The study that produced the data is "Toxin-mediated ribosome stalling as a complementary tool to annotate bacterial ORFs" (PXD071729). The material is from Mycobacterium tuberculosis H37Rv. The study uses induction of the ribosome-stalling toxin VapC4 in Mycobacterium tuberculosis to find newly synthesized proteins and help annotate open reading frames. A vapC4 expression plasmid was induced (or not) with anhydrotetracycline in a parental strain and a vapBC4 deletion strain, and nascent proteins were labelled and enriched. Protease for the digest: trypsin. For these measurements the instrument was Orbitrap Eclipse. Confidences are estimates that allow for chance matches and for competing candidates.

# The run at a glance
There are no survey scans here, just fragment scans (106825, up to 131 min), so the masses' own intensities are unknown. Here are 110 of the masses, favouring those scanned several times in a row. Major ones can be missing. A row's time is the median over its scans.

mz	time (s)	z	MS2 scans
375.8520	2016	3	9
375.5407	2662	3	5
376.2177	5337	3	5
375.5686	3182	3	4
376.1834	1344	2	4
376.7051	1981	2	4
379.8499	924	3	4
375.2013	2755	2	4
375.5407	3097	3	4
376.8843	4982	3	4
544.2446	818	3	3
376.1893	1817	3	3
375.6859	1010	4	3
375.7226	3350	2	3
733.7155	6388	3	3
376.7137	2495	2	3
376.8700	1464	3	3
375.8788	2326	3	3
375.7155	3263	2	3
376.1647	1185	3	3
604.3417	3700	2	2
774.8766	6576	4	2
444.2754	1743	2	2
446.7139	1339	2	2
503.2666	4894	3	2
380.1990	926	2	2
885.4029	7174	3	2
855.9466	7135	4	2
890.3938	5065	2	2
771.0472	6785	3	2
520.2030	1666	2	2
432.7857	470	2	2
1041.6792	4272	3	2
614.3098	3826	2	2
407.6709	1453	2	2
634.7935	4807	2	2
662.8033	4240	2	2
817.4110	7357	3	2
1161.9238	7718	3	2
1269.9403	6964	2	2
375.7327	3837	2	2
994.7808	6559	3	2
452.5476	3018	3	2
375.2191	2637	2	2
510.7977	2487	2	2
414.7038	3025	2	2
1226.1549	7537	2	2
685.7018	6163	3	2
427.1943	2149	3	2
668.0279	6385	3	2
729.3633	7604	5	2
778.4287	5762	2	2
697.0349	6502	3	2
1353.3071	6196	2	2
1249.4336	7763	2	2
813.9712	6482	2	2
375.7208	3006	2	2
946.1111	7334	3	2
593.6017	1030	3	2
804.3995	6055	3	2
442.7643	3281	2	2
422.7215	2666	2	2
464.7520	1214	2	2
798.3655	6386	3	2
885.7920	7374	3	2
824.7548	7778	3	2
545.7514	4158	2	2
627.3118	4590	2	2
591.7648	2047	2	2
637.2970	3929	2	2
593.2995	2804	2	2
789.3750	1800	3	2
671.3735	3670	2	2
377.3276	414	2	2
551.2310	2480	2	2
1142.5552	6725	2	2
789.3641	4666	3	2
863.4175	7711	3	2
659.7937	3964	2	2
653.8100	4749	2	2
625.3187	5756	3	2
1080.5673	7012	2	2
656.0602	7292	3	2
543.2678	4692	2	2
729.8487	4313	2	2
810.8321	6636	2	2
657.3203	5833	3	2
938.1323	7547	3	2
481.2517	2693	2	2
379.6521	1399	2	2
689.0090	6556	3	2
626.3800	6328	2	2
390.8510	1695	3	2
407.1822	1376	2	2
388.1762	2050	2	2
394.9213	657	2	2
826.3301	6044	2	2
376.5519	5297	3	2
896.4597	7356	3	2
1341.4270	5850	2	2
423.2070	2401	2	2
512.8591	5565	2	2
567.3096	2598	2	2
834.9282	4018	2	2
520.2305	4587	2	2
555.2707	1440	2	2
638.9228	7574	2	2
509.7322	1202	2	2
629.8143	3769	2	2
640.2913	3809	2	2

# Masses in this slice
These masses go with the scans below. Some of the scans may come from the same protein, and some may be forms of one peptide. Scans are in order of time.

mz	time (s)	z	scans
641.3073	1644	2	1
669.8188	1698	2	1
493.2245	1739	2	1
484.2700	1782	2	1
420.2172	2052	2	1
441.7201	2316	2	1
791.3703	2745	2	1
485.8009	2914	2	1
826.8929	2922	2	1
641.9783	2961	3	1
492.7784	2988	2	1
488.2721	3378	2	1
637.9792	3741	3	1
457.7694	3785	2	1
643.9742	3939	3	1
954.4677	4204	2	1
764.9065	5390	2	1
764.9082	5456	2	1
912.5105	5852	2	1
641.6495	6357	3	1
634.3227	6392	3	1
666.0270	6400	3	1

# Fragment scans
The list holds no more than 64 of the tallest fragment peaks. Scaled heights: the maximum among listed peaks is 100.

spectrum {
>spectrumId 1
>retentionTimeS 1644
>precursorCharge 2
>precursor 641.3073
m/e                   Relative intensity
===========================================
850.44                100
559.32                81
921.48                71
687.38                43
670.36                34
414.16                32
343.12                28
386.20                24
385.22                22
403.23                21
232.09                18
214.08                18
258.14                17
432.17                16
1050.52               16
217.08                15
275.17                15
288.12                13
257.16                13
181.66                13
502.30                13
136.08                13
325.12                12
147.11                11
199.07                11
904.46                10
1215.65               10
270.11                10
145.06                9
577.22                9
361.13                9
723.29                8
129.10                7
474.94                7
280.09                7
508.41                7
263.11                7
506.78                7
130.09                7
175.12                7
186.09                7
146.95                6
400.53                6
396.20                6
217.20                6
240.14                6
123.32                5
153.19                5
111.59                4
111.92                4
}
Proposed sequence: SGSEAYQGVQQK (99%)
From: 6 kDa early secretory antigenic target (esxA, P9WNK7)
Identified fragments: 129.10 y1-H2O | 130.09 y1-NH3 | 136.08 Y immonium | 145.06 b2 | 147.11 y1 | 186.09 internal QG | 199.07 internal SE-H2O | 214.08 b3-H2O | 217.08 internal SE | 232.09 b3 | 257.16 y2-H2O | 258.14 y2-NH3 | 270.11 internal SEA-H2O | 275.17 y2 | 288.12 internal SEA | 343.12 b4-H2O | 361.13 b4 | 385.22 y3-H2O | 386.20 y3-NH3 | 403.23 y3 | 414.16 b5-H2O | 432.17 b5 | 502.30 y4 | 559.32 y5 | 577.22 b6-H2O | 670.36 y6-NH3 | 687.38 y6 | 723.29 b7 | 850.44 y7 | 904.46 y8-NH3 | 921.48 y8 | 1050.52 y9

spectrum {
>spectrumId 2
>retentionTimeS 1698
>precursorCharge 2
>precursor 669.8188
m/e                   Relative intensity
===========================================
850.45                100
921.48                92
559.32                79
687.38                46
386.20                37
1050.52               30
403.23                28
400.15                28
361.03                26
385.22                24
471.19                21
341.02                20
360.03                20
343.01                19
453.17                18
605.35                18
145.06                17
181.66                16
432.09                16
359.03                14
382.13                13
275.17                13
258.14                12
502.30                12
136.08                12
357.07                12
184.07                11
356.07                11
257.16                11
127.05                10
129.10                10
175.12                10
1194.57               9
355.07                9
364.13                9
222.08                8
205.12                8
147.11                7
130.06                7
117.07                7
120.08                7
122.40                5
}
Against scan 1, the neutral mass is about 57.02 Da heavier. Shared peaks include scan 1's y2, y3, y4, y5, y6, y7, y8 and y9.
Proposed sequence: GSGSEAYQGVQQK (99%)
From: 6 kDa early secretory antigenic target (esxA, P9WNK7)
Identified fragments: 117.07 a2 | 127.05 b2-H2O | 129.10 y1-H2O | 136.08 Y immonium | 145.06 b2 | 147.11 y1 | 184.07 b3-H2O | 257.16 y2-H2O | 258.14 y2-NH3 | 275.17 y2 | 385.22 y3-H2O | 386.20 y3-NH3 | 400.15 b5-H2O | 403.23 y3 | 471.19 b6-H2O | 502.30 y4 | 559.32 y5 | 687.38 y6 | 850.45 y7 | 921.48 y8 | 1050.52 y9 | 1194.57 y11

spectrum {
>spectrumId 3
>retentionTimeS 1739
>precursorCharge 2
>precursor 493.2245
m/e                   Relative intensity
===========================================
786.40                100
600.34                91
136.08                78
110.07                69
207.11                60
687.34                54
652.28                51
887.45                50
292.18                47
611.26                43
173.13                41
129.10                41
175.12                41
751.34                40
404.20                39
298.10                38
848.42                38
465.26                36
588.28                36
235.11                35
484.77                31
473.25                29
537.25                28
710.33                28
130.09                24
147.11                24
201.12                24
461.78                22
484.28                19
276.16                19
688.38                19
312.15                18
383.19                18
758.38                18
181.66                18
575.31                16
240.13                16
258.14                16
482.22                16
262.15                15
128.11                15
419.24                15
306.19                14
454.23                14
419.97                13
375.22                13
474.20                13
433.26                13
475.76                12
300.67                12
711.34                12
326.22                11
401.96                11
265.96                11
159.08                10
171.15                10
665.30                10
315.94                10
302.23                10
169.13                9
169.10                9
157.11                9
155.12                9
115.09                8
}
Proposed sequence: YAVDGTM(ox)GR (98%)
From: Possible monooxygenase (Rv1936, P95278)
Identified fragments: 136.08 Y immonium | 157.11 y1-H2O | 175.12 y1 | 207.11 a2 | 235.11 b2 | 473.25 y5-CH4SO | 537.25 y5 | 588.28 y6-CH4SO | 652.28 y6 | 687.34 y7-CH4SO | 751.34 y7

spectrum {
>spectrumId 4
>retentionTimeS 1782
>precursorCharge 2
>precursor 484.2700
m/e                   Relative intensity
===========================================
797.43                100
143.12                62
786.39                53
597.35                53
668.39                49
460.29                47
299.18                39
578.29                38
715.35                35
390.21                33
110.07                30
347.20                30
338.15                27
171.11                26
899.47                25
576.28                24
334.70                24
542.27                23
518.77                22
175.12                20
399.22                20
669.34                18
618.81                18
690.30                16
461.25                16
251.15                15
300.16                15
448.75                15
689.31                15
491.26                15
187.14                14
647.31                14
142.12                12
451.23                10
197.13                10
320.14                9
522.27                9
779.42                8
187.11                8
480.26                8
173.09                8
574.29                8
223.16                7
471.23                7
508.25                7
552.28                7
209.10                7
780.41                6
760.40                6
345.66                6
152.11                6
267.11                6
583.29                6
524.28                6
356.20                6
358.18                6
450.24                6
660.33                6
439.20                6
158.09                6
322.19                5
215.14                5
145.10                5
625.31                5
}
Proposed sequence: AVEAHLATR (99%)
From: 3-isopropylmalate dehydrogenase (leuB, P9WKK9)
Identified fragments: 110.07 H immonium | 143.12 a2 | 145.10 internal AT-CO | 158.09 y1-NH3 | 171.11 b2 | 173.09 internal AT | 175.12 y1 | 209.10 internal AH | 223.16 internal HL-CO | 251.15 internal HL | 299.18 y5^2 | 300.16 b3 | 320.14 internal EAH-H2O | 322.19 internal AHL | 334.70 y6^2 | 338.15 internal EAH | 347.20 y3 | 390.21 y7-H2O^2 | 399.22 y7^2 | 448.75 y8^2 | 451.23 internal EAHL | 460.29 y4 | 480.26 a5 | 508.25 b5 | 597.35 y5 | 668.39 y6 | 779.42 y7-H2O | 780.41 y7-NH3 | 797.43 y7
Another precursor seems to contribute: QRADAM(ox)LADAQSR (3+), giving 356.20 b3 | 461.25 y4 | 471.23 b4 | 542.27 b5 | 576.28 y5 | 647.31 y6 | 689.31 b6 | 760.40 y7

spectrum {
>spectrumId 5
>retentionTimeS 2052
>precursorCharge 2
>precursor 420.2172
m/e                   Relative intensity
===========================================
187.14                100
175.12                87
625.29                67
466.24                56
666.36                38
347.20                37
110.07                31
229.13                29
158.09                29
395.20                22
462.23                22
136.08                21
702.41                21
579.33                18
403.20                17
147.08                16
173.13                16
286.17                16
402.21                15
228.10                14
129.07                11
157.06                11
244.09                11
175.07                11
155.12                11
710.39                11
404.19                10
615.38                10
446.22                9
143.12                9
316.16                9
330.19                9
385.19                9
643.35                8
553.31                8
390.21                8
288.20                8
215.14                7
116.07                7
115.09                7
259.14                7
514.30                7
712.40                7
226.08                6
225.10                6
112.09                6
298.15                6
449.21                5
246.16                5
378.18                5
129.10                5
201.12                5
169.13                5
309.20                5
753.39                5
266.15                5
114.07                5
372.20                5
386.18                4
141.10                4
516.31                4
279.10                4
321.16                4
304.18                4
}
Proposed sequence: TLYDATR (95%)
From: Possible monooxygenase (Rv1936, P95278)
Identified fragments: 112.09 R-NH3 immonium | 136.08 Y immonium | 158.09 y1-NH3 | 175.12 y1 | 187.14 a2 | 215.14 b2 | 259.14 y2-NH3 | 347.20 y3 | 462.23 y4 | 625.29 y5
Another precursor seems to contribute: SSSLAGYR (2+), giving 175.07 b2 | 395.20 y3 | 466.24 y4 | 579.33 y5 | 666.36 y6 | 753.39 y7

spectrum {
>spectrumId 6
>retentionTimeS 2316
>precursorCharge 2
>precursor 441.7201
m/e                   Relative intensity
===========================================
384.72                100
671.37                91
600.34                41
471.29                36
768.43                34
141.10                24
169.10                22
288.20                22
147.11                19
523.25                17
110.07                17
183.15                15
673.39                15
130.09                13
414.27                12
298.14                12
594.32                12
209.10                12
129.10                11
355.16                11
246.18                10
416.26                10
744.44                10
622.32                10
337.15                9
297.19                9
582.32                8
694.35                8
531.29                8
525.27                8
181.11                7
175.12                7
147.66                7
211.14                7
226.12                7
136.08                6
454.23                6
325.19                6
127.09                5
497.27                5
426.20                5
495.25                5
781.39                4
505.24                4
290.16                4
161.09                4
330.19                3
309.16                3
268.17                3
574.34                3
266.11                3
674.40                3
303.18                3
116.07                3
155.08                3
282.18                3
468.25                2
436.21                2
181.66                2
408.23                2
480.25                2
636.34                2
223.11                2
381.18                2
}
Proposed sequence: TSYDLGAR (90%)
From: 3-isopropylmalate dehydrogenase (leuB, P9WKK9)
Identified fragments: 136.08 Y immonium | 161.09 a2 | 175.12 y1 | 303.18 y3 | 416.26 y4 | 531.29 y5 | 694.35 y6 | 781.39 y7
Another precursor seems to contribute: LPAEGPAVK (2+), giving 147.11 y1 | 211.14 b2 | 246.18 y2 | 282.18 b3 | 414.27 y4 | 468.25 b5 | 471.29 y5 | 600.34 y6 | 671.37 y7 | 768.43 y8

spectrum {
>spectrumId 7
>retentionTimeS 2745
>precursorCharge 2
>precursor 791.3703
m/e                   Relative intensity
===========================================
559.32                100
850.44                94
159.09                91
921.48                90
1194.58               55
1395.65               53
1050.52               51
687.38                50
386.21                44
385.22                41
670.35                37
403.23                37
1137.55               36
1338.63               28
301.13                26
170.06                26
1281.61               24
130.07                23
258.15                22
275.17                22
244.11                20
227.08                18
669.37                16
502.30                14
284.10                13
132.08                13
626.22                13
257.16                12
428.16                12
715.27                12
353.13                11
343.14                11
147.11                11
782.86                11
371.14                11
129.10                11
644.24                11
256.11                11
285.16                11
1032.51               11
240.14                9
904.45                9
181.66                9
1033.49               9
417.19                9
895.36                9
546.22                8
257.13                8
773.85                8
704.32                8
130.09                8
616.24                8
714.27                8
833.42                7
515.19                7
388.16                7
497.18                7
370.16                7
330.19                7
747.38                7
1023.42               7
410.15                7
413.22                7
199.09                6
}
Against scan 2, this peptide measures about 243.10 Da heavier. The peaks in common include scan 2's y3, y4, y5, y6, y7, y8, y9 and y11. Shifted by that mass: scan 2's b2 to 388.16 (b4 here).
Proposed sequence: WGGSGSEAYQGVQQK (99%)
From: 6 kDa early secretory antigenic target (esxA, P9WNK7)
Identified fragments: 129.10 y1-H2O | 130.09 y1-NH3 | 147.11 y1 | 159.09 W immonium | 244.11 b2 | 257.13 internal QQ | 257.16 y2-H2O | 258.15 y2-NH3 | 275.17 y2 | 285.16 internal QGV | 301.13 b3 | 385.22 y3-H2O | 386.21 y3-NH3 | 388.16 b4 | 403.23 y3 | 413.22 internal QGVQ | 502.30 y4 | 559.32 y5 | 670.35 y6-NH3 | 687.38 y6 | 782.86 parent-NH3^2 | 833.42 y7-NH3 | 850.44 y7 | 895.36 b9 | 904.45 y8-NH3 | 921.48 y8 | 1023.42 b10 | 1032.51 y9-H2O | 1033.49 y9-NH3 | 1050.52 y9 | 1137.55 y10 | 1194.58 y11 | 1281.61 y12 | 1338.63 y13 | 1395.65 y14

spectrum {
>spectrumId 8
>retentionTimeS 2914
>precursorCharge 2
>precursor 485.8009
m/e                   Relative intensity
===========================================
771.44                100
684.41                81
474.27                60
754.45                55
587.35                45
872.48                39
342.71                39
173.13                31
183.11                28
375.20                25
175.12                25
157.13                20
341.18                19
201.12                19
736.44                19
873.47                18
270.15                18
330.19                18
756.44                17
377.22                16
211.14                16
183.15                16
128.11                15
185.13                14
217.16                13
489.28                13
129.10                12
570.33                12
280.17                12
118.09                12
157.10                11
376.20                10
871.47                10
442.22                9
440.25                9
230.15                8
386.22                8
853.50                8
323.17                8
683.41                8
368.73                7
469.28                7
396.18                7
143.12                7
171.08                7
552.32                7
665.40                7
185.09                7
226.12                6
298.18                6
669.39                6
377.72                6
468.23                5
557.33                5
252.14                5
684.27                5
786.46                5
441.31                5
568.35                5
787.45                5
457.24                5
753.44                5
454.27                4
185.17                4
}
Proposed sequence: LATKPATAVV (99%)
From: Possible monooxygenase (Rv1936, P95278)
Identified fragments: 118.09 y1 | 157.13 a2 | 185.13 b2 | 217.16 y2 | 368.73 b8-H2O^2 | 377.72 b8^2 | 557.33 y6 | 665.40 b7-H2O | 683.41 b7 | 736.44 b8-H2O | 754.45 b8
Another precursor seems to contribute: VTSPLVAER (2+), giving 175.12 y1 | 201.12 b2 | 375.20 y3 | 474.27 y4 | 587.35 y5 | 684.41 y6 | 771.44 y7 | 872.48 y8

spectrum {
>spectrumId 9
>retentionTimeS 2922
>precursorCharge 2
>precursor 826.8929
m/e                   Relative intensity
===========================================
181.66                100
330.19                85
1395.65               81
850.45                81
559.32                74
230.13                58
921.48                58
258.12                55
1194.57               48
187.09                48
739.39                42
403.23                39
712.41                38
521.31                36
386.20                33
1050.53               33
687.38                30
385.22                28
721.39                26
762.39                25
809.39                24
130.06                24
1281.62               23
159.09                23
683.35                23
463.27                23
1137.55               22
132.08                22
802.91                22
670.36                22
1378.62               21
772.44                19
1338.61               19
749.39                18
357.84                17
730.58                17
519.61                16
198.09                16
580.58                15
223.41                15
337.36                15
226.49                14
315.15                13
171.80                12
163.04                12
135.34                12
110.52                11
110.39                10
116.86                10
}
Compared with scan 7, the neutral mass is about 71.05 Da heavier. Shared peaks include scan 7's y7, y8, y9, y10, y11, y12, y13 and y14. Moved by the same mass: scan 7's b2 to 315.15 (b3 here).
Proposed sequence: AWGGSGSEAYQGVQQK (90%)
From: 6 kDa early secretory antigenic target (esxA, P9WNK7)
Identified fragments: 159.09 W immonium | 230.13 a2 | 258.12 b2 | 315.15 b3 | 385.22 y3-H2O | 386.20 y3-NH3 | 403.23 y3 | 559.32 y5 | 670.36 y6-NH3 | 687.38 y6 | 850.45 y7 | 921.48 y8 | 1050.53 y9 | 1137.55 y10 | 1194.57 y11 | 1281.62 y12 | 1338.61 y13 | 1378.62 b14 | 1395.65 y14

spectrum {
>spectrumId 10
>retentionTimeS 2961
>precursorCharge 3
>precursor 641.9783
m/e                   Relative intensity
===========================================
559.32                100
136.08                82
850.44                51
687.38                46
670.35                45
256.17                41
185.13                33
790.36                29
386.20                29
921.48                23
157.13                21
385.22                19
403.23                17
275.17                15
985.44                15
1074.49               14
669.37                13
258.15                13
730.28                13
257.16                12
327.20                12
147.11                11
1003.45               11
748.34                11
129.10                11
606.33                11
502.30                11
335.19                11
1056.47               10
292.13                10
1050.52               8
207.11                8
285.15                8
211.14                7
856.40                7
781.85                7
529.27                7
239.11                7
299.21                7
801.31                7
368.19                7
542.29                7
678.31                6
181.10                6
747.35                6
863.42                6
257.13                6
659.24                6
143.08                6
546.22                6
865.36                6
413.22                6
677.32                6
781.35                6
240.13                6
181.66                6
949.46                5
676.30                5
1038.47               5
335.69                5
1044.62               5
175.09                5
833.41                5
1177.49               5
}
Compared with scan 9, this peptide measures about 271.14 Da heavier. The peaks in common include scan 9's y3, y5, y6, y7, y8 and y9.
Proposed sequence: LAAAW(ox)GGSGSEAYQGVQQK (70%)
From: 6 kDa early secretory antigenic target (esxA, P9WNK7), if the peptide is right
Identified fragments: 129.10 y1-H2O | 136.08 Y immonium | 143.08 internal AA | 147.11 y1 | 157.13 a2 | 185.13 b2 | 256.17 b3 | 257.13 internal QQ | 257.16 y2-H2O | 258.15 y2-NH3 | 275.17 y2 | 285.15 internal QGV | 292.13 internal YQ | 299.21 a4 | 327.20 b4 | 385.22 y3-H2O | 386.20 y3-NH3 | 403.23 y3 | 413.22 internal QGVQ | 502.30 y4 | 542.29 y5-NH3 | 559.32 y5 | 670.35 y6-NH3 | 687.38 y6 | 790.36 y15-H2O^2 | 833.41 y7-NH3 | 850.44 y7 | 856.40 b10-H2O | 921.48 y8 | 985.44 b11-H2O | 1003.45 b11 | 1050.52 y9 | 1056.47 b12-H2O | 1074.49 b12

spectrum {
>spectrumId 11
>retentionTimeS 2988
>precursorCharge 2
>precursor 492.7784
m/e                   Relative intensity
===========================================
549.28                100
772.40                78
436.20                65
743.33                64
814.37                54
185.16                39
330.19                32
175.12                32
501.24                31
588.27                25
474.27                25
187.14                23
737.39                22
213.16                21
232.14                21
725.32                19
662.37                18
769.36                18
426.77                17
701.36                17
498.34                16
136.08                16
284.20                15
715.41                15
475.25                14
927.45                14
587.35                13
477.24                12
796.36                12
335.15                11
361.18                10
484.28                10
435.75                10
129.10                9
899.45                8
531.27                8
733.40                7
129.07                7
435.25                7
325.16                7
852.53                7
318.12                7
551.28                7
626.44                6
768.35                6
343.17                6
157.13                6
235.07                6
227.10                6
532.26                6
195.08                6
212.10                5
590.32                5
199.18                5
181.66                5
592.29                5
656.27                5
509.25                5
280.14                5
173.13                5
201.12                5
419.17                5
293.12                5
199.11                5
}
Proposed sequence: LVALSPGDGR (99%)
From: Uncharacterized protein Rv2313c (Rv2313c, P9WLB7)
Identified fragments: 175.12 y1 | 185.16 a2 | 213.16 b2 | 232.14 y2 | 284.20 b3 | 501.24 y5 | 588.27 y6 | 701.36 y7 | 772.40 y8
Another precursor seems to contribute: EGRPSTDAILTC(cam)R (3+), giving 335.15 y2 | 343.17 b3 | 436.20 y3 | 549.28 y4 | 662.37 y5 | 733.40 y6 | 743.33 b7 | 814.37 b8 | 927.45 b9

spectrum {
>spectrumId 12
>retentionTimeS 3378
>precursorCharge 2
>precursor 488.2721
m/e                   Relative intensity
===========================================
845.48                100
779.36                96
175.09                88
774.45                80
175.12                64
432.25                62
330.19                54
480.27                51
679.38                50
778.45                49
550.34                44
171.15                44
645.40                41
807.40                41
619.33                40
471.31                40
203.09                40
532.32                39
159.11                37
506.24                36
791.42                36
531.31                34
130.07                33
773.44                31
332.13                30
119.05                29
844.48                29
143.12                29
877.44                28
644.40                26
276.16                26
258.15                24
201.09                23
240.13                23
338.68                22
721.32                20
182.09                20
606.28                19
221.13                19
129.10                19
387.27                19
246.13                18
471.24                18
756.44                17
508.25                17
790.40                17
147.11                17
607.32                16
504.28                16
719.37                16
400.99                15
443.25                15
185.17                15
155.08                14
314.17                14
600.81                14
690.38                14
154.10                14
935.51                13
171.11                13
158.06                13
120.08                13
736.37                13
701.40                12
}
Proposed sequence: EALEIMLR isolated at M+1 (95%)
From: Possible monooxygenase (Rv1936, P95278)
Identified fragments: 175.12 y1 | 201.09 b2 | 314.17 b3 | 532.32 y4 | 756.44 y6-H2O | 774.45 y6 | 845.48 y7

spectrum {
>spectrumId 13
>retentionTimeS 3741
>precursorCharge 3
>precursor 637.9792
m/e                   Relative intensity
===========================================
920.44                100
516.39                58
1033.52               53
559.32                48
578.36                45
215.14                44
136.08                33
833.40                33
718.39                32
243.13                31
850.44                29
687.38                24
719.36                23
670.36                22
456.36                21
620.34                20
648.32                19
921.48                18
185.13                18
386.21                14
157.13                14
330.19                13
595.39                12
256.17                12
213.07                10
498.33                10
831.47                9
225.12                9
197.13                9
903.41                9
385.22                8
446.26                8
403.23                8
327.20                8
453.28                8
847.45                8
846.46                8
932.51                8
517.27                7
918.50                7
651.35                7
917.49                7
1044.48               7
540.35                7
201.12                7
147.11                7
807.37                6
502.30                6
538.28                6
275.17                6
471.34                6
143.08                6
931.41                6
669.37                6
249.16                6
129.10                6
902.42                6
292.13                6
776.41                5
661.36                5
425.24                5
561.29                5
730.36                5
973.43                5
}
Against scan 9, the neutral mass is about 259.14 Da heavier. Shared peaks include that scan's y3, y5, y6, y7 and y8. Shifted by that mass: scan 9's b2 to 517.27 (b5 here).
Proposed sequence: LAAAW(kyn)GGSGSEAYQGVQQK (85%)
From: 6 kDa early secretory antigenic target (esxA, P9WNK7)
Identified fragments: 129.10 y1-H2O | 136.08 Y immonium | 147.11 y1 | 157.13 a2 | 185.13 b2 | 256.17 b3 | 275.17 y2 | 327.20 b4 | 385.22 y3-H2O | 386.21 y3-NH3 | 403.23 y3 | 502.30 y4 | 517.27 b5 | 559.32 y5 | 670.36 y6-NH3 | 687.38 y6 | 850.44 y7 | 921.48 y8 | 973.43 b11-H2O | 1044.48 b12-H2O

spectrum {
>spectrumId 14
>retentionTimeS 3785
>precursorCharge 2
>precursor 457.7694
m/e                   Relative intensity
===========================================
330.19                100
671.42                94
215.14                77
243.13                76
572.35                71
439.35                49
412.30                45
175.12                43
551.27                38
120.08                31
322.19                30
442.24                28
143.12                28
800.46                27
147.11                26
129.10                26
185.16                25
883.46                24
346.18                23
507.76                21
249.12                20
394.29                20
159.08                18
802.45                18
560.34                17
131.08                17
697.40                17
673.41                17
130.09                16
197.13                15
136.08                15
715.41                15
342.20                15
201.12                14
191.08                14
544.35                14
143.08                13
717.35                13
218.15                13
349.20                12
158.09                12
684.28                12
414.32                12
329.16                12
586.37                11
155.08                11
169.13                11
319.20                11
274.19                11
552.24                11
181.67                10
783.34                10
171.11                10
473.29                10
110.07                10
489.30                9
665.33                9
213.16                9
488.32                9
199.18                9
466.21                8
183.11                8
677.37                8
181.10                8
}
Proposed sequence: AGLEALGVGK (90%)
From: Uncharacterized protein Rv2313c (Rv2313c, P9WLB7)
Identified fragments: 129.10 y1-H2O | 130.09 y1-NH3 | 147.11 y1 | 442.24 b5 | 544.35 y6
Another precursor seems to contribute: LEVLINGR (2+), giving 175.12 y1 | 243.13 b2 | 342.20 b3 | 346.18 y3 | 572.35 y5 | 671.42 y6 | 800.46 y7

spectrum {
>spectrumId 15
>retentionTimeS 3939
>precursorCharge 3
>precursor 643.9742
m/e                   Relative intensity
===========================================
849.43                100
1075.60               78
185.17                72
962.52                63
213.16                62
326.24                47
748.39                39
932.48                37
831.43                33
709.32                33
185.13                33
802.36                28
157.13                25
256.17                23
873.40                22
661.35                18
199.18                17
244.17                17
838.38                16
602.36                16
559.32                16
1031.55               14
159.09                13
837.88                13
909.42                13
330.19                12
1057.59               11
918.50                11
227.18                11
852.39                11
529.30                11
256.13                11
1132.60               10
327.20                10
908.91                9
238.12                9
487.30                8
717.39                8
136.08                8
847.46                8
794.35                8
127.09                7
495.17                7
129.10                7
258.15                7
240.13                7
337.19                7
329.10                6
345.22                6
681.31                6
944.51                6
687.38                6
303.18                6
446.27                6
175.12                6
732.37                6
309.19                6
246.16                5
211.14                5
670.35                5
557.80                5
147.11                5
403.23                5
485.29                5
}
Relative to scan 13, this peptide measures about 17.98 Da heavier. The peaks in common include scan 13's b2, b3, b4, y1, y3, y5 and y6.
Proposed sequence: LAAAWGGSGSEAYQGVQQK + a sodium ion in place of a proton (+21.982 Da) (site open) (90%)
From: 6 kDa early secretory antigenic target (esxA, P9WNK7)
Identified fragments: 129.10 y1-H2O | 136.08 Y immonium | 147.11 y1 | 157.13 a2 | 159.09 W immonium | 185.13 b2 | 256.17 b3 | 258.15 y2-NH3 | 309.19 b4-H2O | 327.20 b4 | 403.23 y3 | 559.32 y5 | 670.35 y6-NH3 | 687.38 y6 | 709.32 y14^2 | 802.36 y15^2 | 837.88 y16^2 | 838.38 y16^2 iso1 | 873.40 y17^2 | 908.91 y18^2

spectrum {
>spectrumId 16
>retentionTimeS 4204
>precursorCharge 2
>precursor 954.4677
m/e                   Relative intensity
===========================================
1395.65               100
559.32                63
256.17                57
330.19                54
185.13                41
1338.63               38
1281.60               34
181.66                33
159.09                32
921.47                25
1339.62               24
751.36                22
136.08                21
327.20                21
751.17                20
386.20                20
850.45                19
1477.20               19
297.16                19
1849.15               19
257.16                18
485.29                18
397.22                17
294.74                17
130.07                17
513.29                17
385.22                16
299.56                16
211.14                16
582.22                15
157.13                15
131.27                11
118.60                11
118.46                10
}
Against scan 13, this peptide measures about 3.99 Da lighter. The peaks in common include that scan's b2, b3, b4, y5, y7 and y8. Shifted by that mass: that scan's b5 to 513.29.
Proposed sequence: LAAAWGGSGSEAYQGVQQK (99%)
From: 6 kDa early secretory antigenic target (esxA, P9WNK7)
Identified fragments: 136.08 Y immonium | 157.13 a2 | 159.09 W immonium | 185.13 b2 | 256.17 b3 | 257.16 y2-H2O | 327.20 b4 | 385.22 y3-H2O | 386.20 y3-NH3 | 485.29 a5 | 513.29 b5 | 559.32 y5 | 850.45 y7 | 921.47 y8 | 1281.60 y12 | 1338.63 y13 | 1395.65 y14

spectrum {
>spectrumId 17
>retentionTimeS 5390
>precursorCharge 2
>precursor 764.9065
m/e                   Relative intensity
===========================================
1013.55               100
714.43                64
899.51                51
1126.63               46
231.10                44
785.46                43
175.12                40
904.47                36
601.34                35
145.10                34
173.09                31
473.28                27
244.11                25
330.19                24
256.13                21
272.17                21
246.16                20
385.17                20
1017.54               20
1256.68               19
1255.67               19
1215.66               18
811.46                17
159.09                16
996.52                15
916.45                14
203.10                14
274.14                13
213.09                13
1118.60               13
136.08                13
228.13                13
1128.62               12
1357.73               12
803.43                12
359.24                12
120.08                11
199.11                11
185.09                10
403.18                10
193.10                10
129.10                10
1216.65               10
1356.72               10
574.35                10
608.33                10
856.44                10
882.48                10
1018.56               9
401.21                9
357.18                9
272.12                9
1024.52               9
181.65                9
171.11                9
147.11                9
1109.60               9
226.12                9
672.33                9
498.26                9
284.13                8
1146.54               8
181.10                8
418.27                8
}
Proposed sequence: TATELNNALQNLAR (99%)
From: 6 kDa early secretory antigenic target (esxA, P9WNK7)
Identified fragments: 145.10 a2 | 173.09 b2 | 175.12 y1 | 203.10 internal TE-CO | 213.09 internal TE-H2O | 228.13 internal LN | 231.10 internal TE | 246.16 y2 | 256.13 b3-H2O | 274.14 b3 | 357.18 internal ELN | 359.24 y3 | 385.17 b4-H2O | 403.18 b4 | 473.28 y4 | 498.26 b5-H2O | 601.34 y5 | 714.43 y6 | 785.46 y7 | 882.48 y8-NH3 | 899.51 y8 | 996.52 y9-NH3 | 1013.55 y9 | 1109.60 y10-NH3 | 1126.63 y10 | 1255.67 y11 | 1256.68 y11 iso1 | 1356.72 y12 | 1357.73 y12 iso1

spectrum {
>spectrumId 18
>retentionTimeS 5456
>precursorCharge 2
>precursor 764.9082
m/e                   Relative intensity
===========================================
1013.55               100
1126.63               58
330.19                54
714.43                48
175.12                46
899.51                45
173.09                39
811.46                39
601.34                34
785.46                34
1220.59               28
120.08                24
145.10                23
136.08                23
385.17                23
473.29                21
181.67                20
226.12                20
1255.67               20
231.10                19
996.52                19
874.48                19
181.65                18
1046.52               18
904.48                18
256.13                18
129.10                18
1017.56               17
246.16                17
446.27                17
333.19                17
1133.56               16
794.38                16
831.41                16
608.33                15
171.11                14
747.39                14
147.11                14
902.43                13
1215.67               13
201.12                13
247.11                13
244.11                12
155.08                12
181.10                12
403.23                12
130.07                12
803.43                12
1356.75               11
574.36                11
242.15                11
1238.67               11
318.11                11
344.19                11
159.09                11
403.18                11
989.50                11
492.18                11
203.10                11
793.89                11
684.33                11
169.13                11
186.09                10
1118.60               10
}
The same precursor as scan 17. Shared peaks include scan 17's y4, y5, y6, y7, y8, y9, y10 and y11.
Proposed sequence: TATELNNALQNLAR (99%)
From: 6 kDa early secretory antigenic target (esxA, P9WNK7)
Identified fragments: 145.10 a2 | 155.08 b2-H2O | 173.09 b2 | 175.12 y1 | 186.09 internal NA | 203.10 internal TE-CO | 231.10 internal TE | 242.15 internal LQ | 246.16 y2 | 256.13 b3-H2O | 385.17 b4-H2O | 403.18 b4 | 473.29 y4 | 601.34 y5 | 714.43 y6 | 785.46 y7 | 899.51 y8 | 996.52 y9-NH3 | 1013.55 y9 | 1126.63 y10 | 1255.67 y11

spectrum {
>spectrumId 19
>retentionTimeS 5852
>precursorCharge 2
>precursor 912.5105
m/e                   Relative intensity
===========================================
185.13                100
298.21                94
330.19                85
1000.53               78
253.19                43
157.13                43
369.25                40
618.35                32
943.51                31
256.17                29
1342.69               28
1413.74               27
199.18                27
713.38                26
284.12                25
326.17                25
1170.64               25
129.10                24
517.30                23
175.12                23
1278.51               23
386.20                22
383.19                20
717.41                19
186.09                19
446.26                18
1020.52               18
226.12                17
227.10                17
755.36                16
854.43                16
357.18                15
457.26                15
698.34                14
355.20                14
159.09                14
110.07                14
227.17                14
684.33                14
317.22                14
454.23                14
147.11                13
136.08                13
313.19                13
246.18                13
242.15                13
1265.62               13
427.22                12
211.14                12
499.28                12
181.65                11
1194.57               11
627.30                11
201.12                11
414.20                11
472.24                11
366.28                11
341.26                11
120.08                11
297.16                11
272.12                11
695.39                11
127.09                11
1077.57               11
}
Proposed sequence: LAIIAGDGIGPEVTAEAVK (99%)
From: 3-isopropylmalate dehydrogenase (leuB, P9WKK9)
Identified fragments: 129.10 y1-H2O | 147.11 y1 | 157.13 a2 | 185.13 b2 | 242.15 internal IAG | 246.18 y2 | 272.12 internal AEA | 284.12 internal GPE | 298.21 b3 | 317.22 y3 | 326.17 internal PEV | 357.18 internal IAGD | 369.25 internal AIIA | 383.19 internal GPEV | 427.22 internal PEVT | 446.26 y4 | 499.28 y5-H2O | 517.30 y5 | 618.35 y6 | 627.30 internal PEVTAE | 717.41 y7 | 943.51 y9 | 1000.53 y10 | 1170.64 y12 | 1342.69 y14

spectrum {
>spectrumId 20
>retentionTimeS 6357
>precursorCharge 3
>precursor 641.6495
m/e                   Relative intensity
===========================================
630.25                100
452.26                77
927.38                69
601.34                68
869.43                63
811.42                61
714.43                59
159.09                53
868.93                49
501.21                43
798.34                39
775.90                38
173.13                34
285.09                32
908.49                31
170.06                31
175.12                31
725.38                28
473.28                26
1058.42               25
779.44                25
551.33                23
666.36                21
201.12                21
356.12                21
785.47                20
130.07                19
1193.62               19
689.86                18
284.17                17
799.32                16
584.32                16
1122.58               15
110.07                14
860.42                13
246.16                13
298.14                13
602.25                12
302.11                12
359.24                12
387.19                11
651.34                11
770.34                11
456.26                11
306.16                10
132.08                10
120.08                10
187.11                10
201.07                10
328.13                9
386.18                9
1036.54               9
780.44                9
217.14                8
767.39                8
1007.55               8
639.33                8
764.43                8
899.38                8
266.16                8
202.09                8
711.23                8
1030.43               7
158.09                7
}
Relative to scan 18, the neutral mass is about 394.12 Da heavier. The peaks in common include scan 18's y1, y2, y4, y5, y6 and y7.
Proposed sequence: WDATATELNNALQNLAR with a sodium ion in place of a proton (+21.982 Da); the site is not settled (90%)
From: 6 kDa early secretory antigenic target (esxA, P9WNK7)
Identified fragments: 158.09 y1-NH3 | 159.09 W immonium | 175.12 y1 | 246.16 y2 | 302.11 b2 | 359.24 y3 | 456.26 y4-NH3 | 473.28 y4 | 584.32 y5-NH3 | 601.34 y5 | 639.33 y11^2 | 689.86 y12^2 | 714.43 y6 | 725.38 y13^2 | 767.39 y14-NH3^2 | 775.90 y14^2 | 785.47 y7 | 811.42 y15^2 | 860.42 y16-NH3^2 | 868.93 y16^2 | 869.43 y16^2 iso1

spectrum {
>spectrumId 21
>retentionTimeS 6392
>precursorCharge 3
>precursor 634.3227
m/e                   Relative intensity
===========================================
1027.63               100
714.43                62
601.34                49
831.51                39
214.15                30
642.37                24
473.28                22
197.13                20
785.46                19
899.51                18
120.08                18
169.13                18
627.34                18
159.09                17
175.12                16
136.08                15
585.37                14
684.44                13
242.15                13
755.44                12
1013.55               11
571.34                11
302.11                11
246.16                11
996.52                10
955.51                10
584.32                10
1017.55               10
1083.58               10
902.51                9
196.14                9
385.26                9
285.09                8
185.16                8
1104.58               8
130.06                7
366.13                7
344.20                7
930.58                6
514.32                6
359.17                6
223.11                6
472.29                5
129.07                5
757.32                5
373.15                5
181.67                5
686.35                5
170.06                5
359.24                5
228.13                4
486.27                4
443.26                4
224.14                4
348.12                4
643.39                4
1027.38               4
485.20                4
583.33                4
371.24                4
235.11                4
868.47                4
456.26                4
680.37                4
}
Against scan 20, the neutral mass is about 21.98 Da lighter. Recurring here: scan 20's b2, y1, y2, y3, y4, y5, y6 and y7.
Proposed sequence: WDATATELNNALQNLAR (99%)
From: 6 kDa early secretory antigenic target (esxA, P9WNK7)
Identified fragments: 159.09 W immonium | 175.12 y1 | 246.16 y2 | 302.11 b2 | 359.24 y3 | 373.15 b3 | 456.26 y4-NH3 | 473.28 y4 | 584.32 y5-NH3 | 601.34 y5 | 714.43 y6 | 757.32 b7-H2O | 785.46 y7 | 899.51 y8 | 996.52 y9-NH3 | 1013.55 y9
Another precursor seems to contribute: QIPVFVLTPVR (2+), giving 242.15 b2 | 371.24 y3 | 472.29 y4 | 585.37 y5 | 684.44 y6 | 831.51 y7 | 930.58 y8 | 1027.63 y9

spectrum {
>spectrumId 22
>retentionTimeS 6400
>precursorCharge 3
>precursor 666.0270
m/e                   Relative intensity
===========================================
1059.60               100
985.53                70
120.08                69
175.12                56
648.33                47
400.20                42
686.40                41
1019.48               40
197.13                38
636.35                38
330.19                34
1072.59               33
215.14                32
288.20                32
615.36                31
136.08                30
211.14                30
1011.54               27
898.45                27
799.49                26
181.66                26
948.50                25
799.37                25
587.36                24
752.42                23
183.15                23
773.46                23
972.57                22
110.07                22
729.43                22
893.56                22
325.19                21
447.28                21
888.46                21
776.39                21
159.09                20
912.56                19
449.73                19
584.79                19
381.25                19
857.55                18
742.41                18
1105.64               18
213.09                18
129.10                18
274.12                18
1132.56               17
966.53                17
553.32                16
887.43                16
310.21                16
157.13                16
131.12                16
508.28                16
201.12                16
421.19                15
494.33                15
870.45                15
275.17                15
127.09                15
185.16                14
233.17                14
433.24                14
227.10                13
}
Proposed sequence: RFHATGEVLPDSVVAELR (90%)
From: 3-isopropylmalate dehydrogenase (leuB, P9WKK9)
Identified fragments: 110.07 H immonium | 120.08 F immonium | 175.12 y1 | 288.20 y2 | 310.21 internal VLP | 400.20 b7^2 | 449.73 b8^2 | 587.36 y5 | 773.46 y7 | 898.45 b8 | 985.53 y9 | 1011.54 b9
Another precursor seems to contribute: EIEPLVALIDQQSQASAGK (3+), giving 275.17 y3 | 433.24 y5 | 648.33 y7 | 776.39 y8 | 1019.48 y10 | 1132.56 y11

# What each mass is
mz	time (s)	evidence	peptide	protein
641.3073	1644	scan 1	SGSEAYQGVQQK	esxA
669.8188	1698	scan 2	GSGSEAYQGVQQK	esxA
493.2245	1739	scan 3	YAVDGTM(ox)GR	Possible monooxygenase (P95278)
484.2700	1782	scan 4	AVEAHLATR	leuB
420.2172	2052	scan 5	TLYDATR	Possible monooxygenase (P95278)
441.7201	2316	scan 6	TSYDLGAR	leuB
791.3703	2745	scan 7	WGGSGSEAYQGVQQK	esxA
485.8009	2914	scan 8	LATKPATAVV	Possible monooxygenase (P95278)
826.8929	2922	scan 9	AWGGSGSEAYQGVQQK	esxA
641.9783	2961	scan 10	LAAAW(ox)GGSGSEAYQGVQQK (uncertain)	esxA, if the peptide is right
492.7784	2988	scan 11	LVALSPGDGR	Rv2313c
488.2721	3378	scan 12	EALEIMLR isolated at M+1	Possible monooxygenase (P95278)
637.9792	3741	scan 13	LAAAW(kyn)GGSGSEAYQGVQQK	esxA
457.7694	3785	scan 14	AGLEALGVGK	Rv2313c
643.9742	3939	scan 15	LAAAWGGSGSEAYQGVQQK, carrying a sodium ion in place of a proton (+21.982 Da) at an undetermined site	esxA
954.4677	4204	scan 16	LAAAWGGSGSEAYQGVQQK	esxA
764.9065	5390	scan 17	TATELNNALQNLAR	esxA
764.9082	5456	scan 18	TATELNNALQNLAR	esxA
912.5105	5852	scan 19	LAIIAGDGIGPEVTAEAVK	leuB
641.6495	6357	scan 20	WDATATELNNALQNLAR with a sodium ion in place of a proton (+21.982 Da) (unlocalised)	esxA
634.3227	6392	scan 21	WDATATELNNALQNLAR	esxA
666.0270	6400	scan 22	RFHATGEVLPDSVVAELR	leuB

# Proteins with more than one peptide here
- Scans 1, 2, 7, 9, 13, 15, 16, 17, 18, 20 and 21: 7 peptides of 6 kDa early secretory antigenic target (esxA, P9WNK7). These scans cover residues 39-74 of its 95 residues. Scan 10 may belong here too.
- Scans 3, 5, 8 and 12: 4 peptides of Possible monooxygenase (Rv1936, P95278). These scans cover residues 16-22, 132-139, 254-262 and 360-369 of its 369 residues.
- Scans 4, 6, 19 and 22: 4 peptides of 3-isopropylmalate dehydrogenase (leuB, P9WKK9). These scans cover residues 3-21, 33-58 and 310-318 of its 336 residues.
- Scans 11 and 14: 2 peptides of Uncharacterized protein Rv2313c (Rv2313c, P9WLB7). These scans cover residues 14-23 and 106-115 of its 284 residues.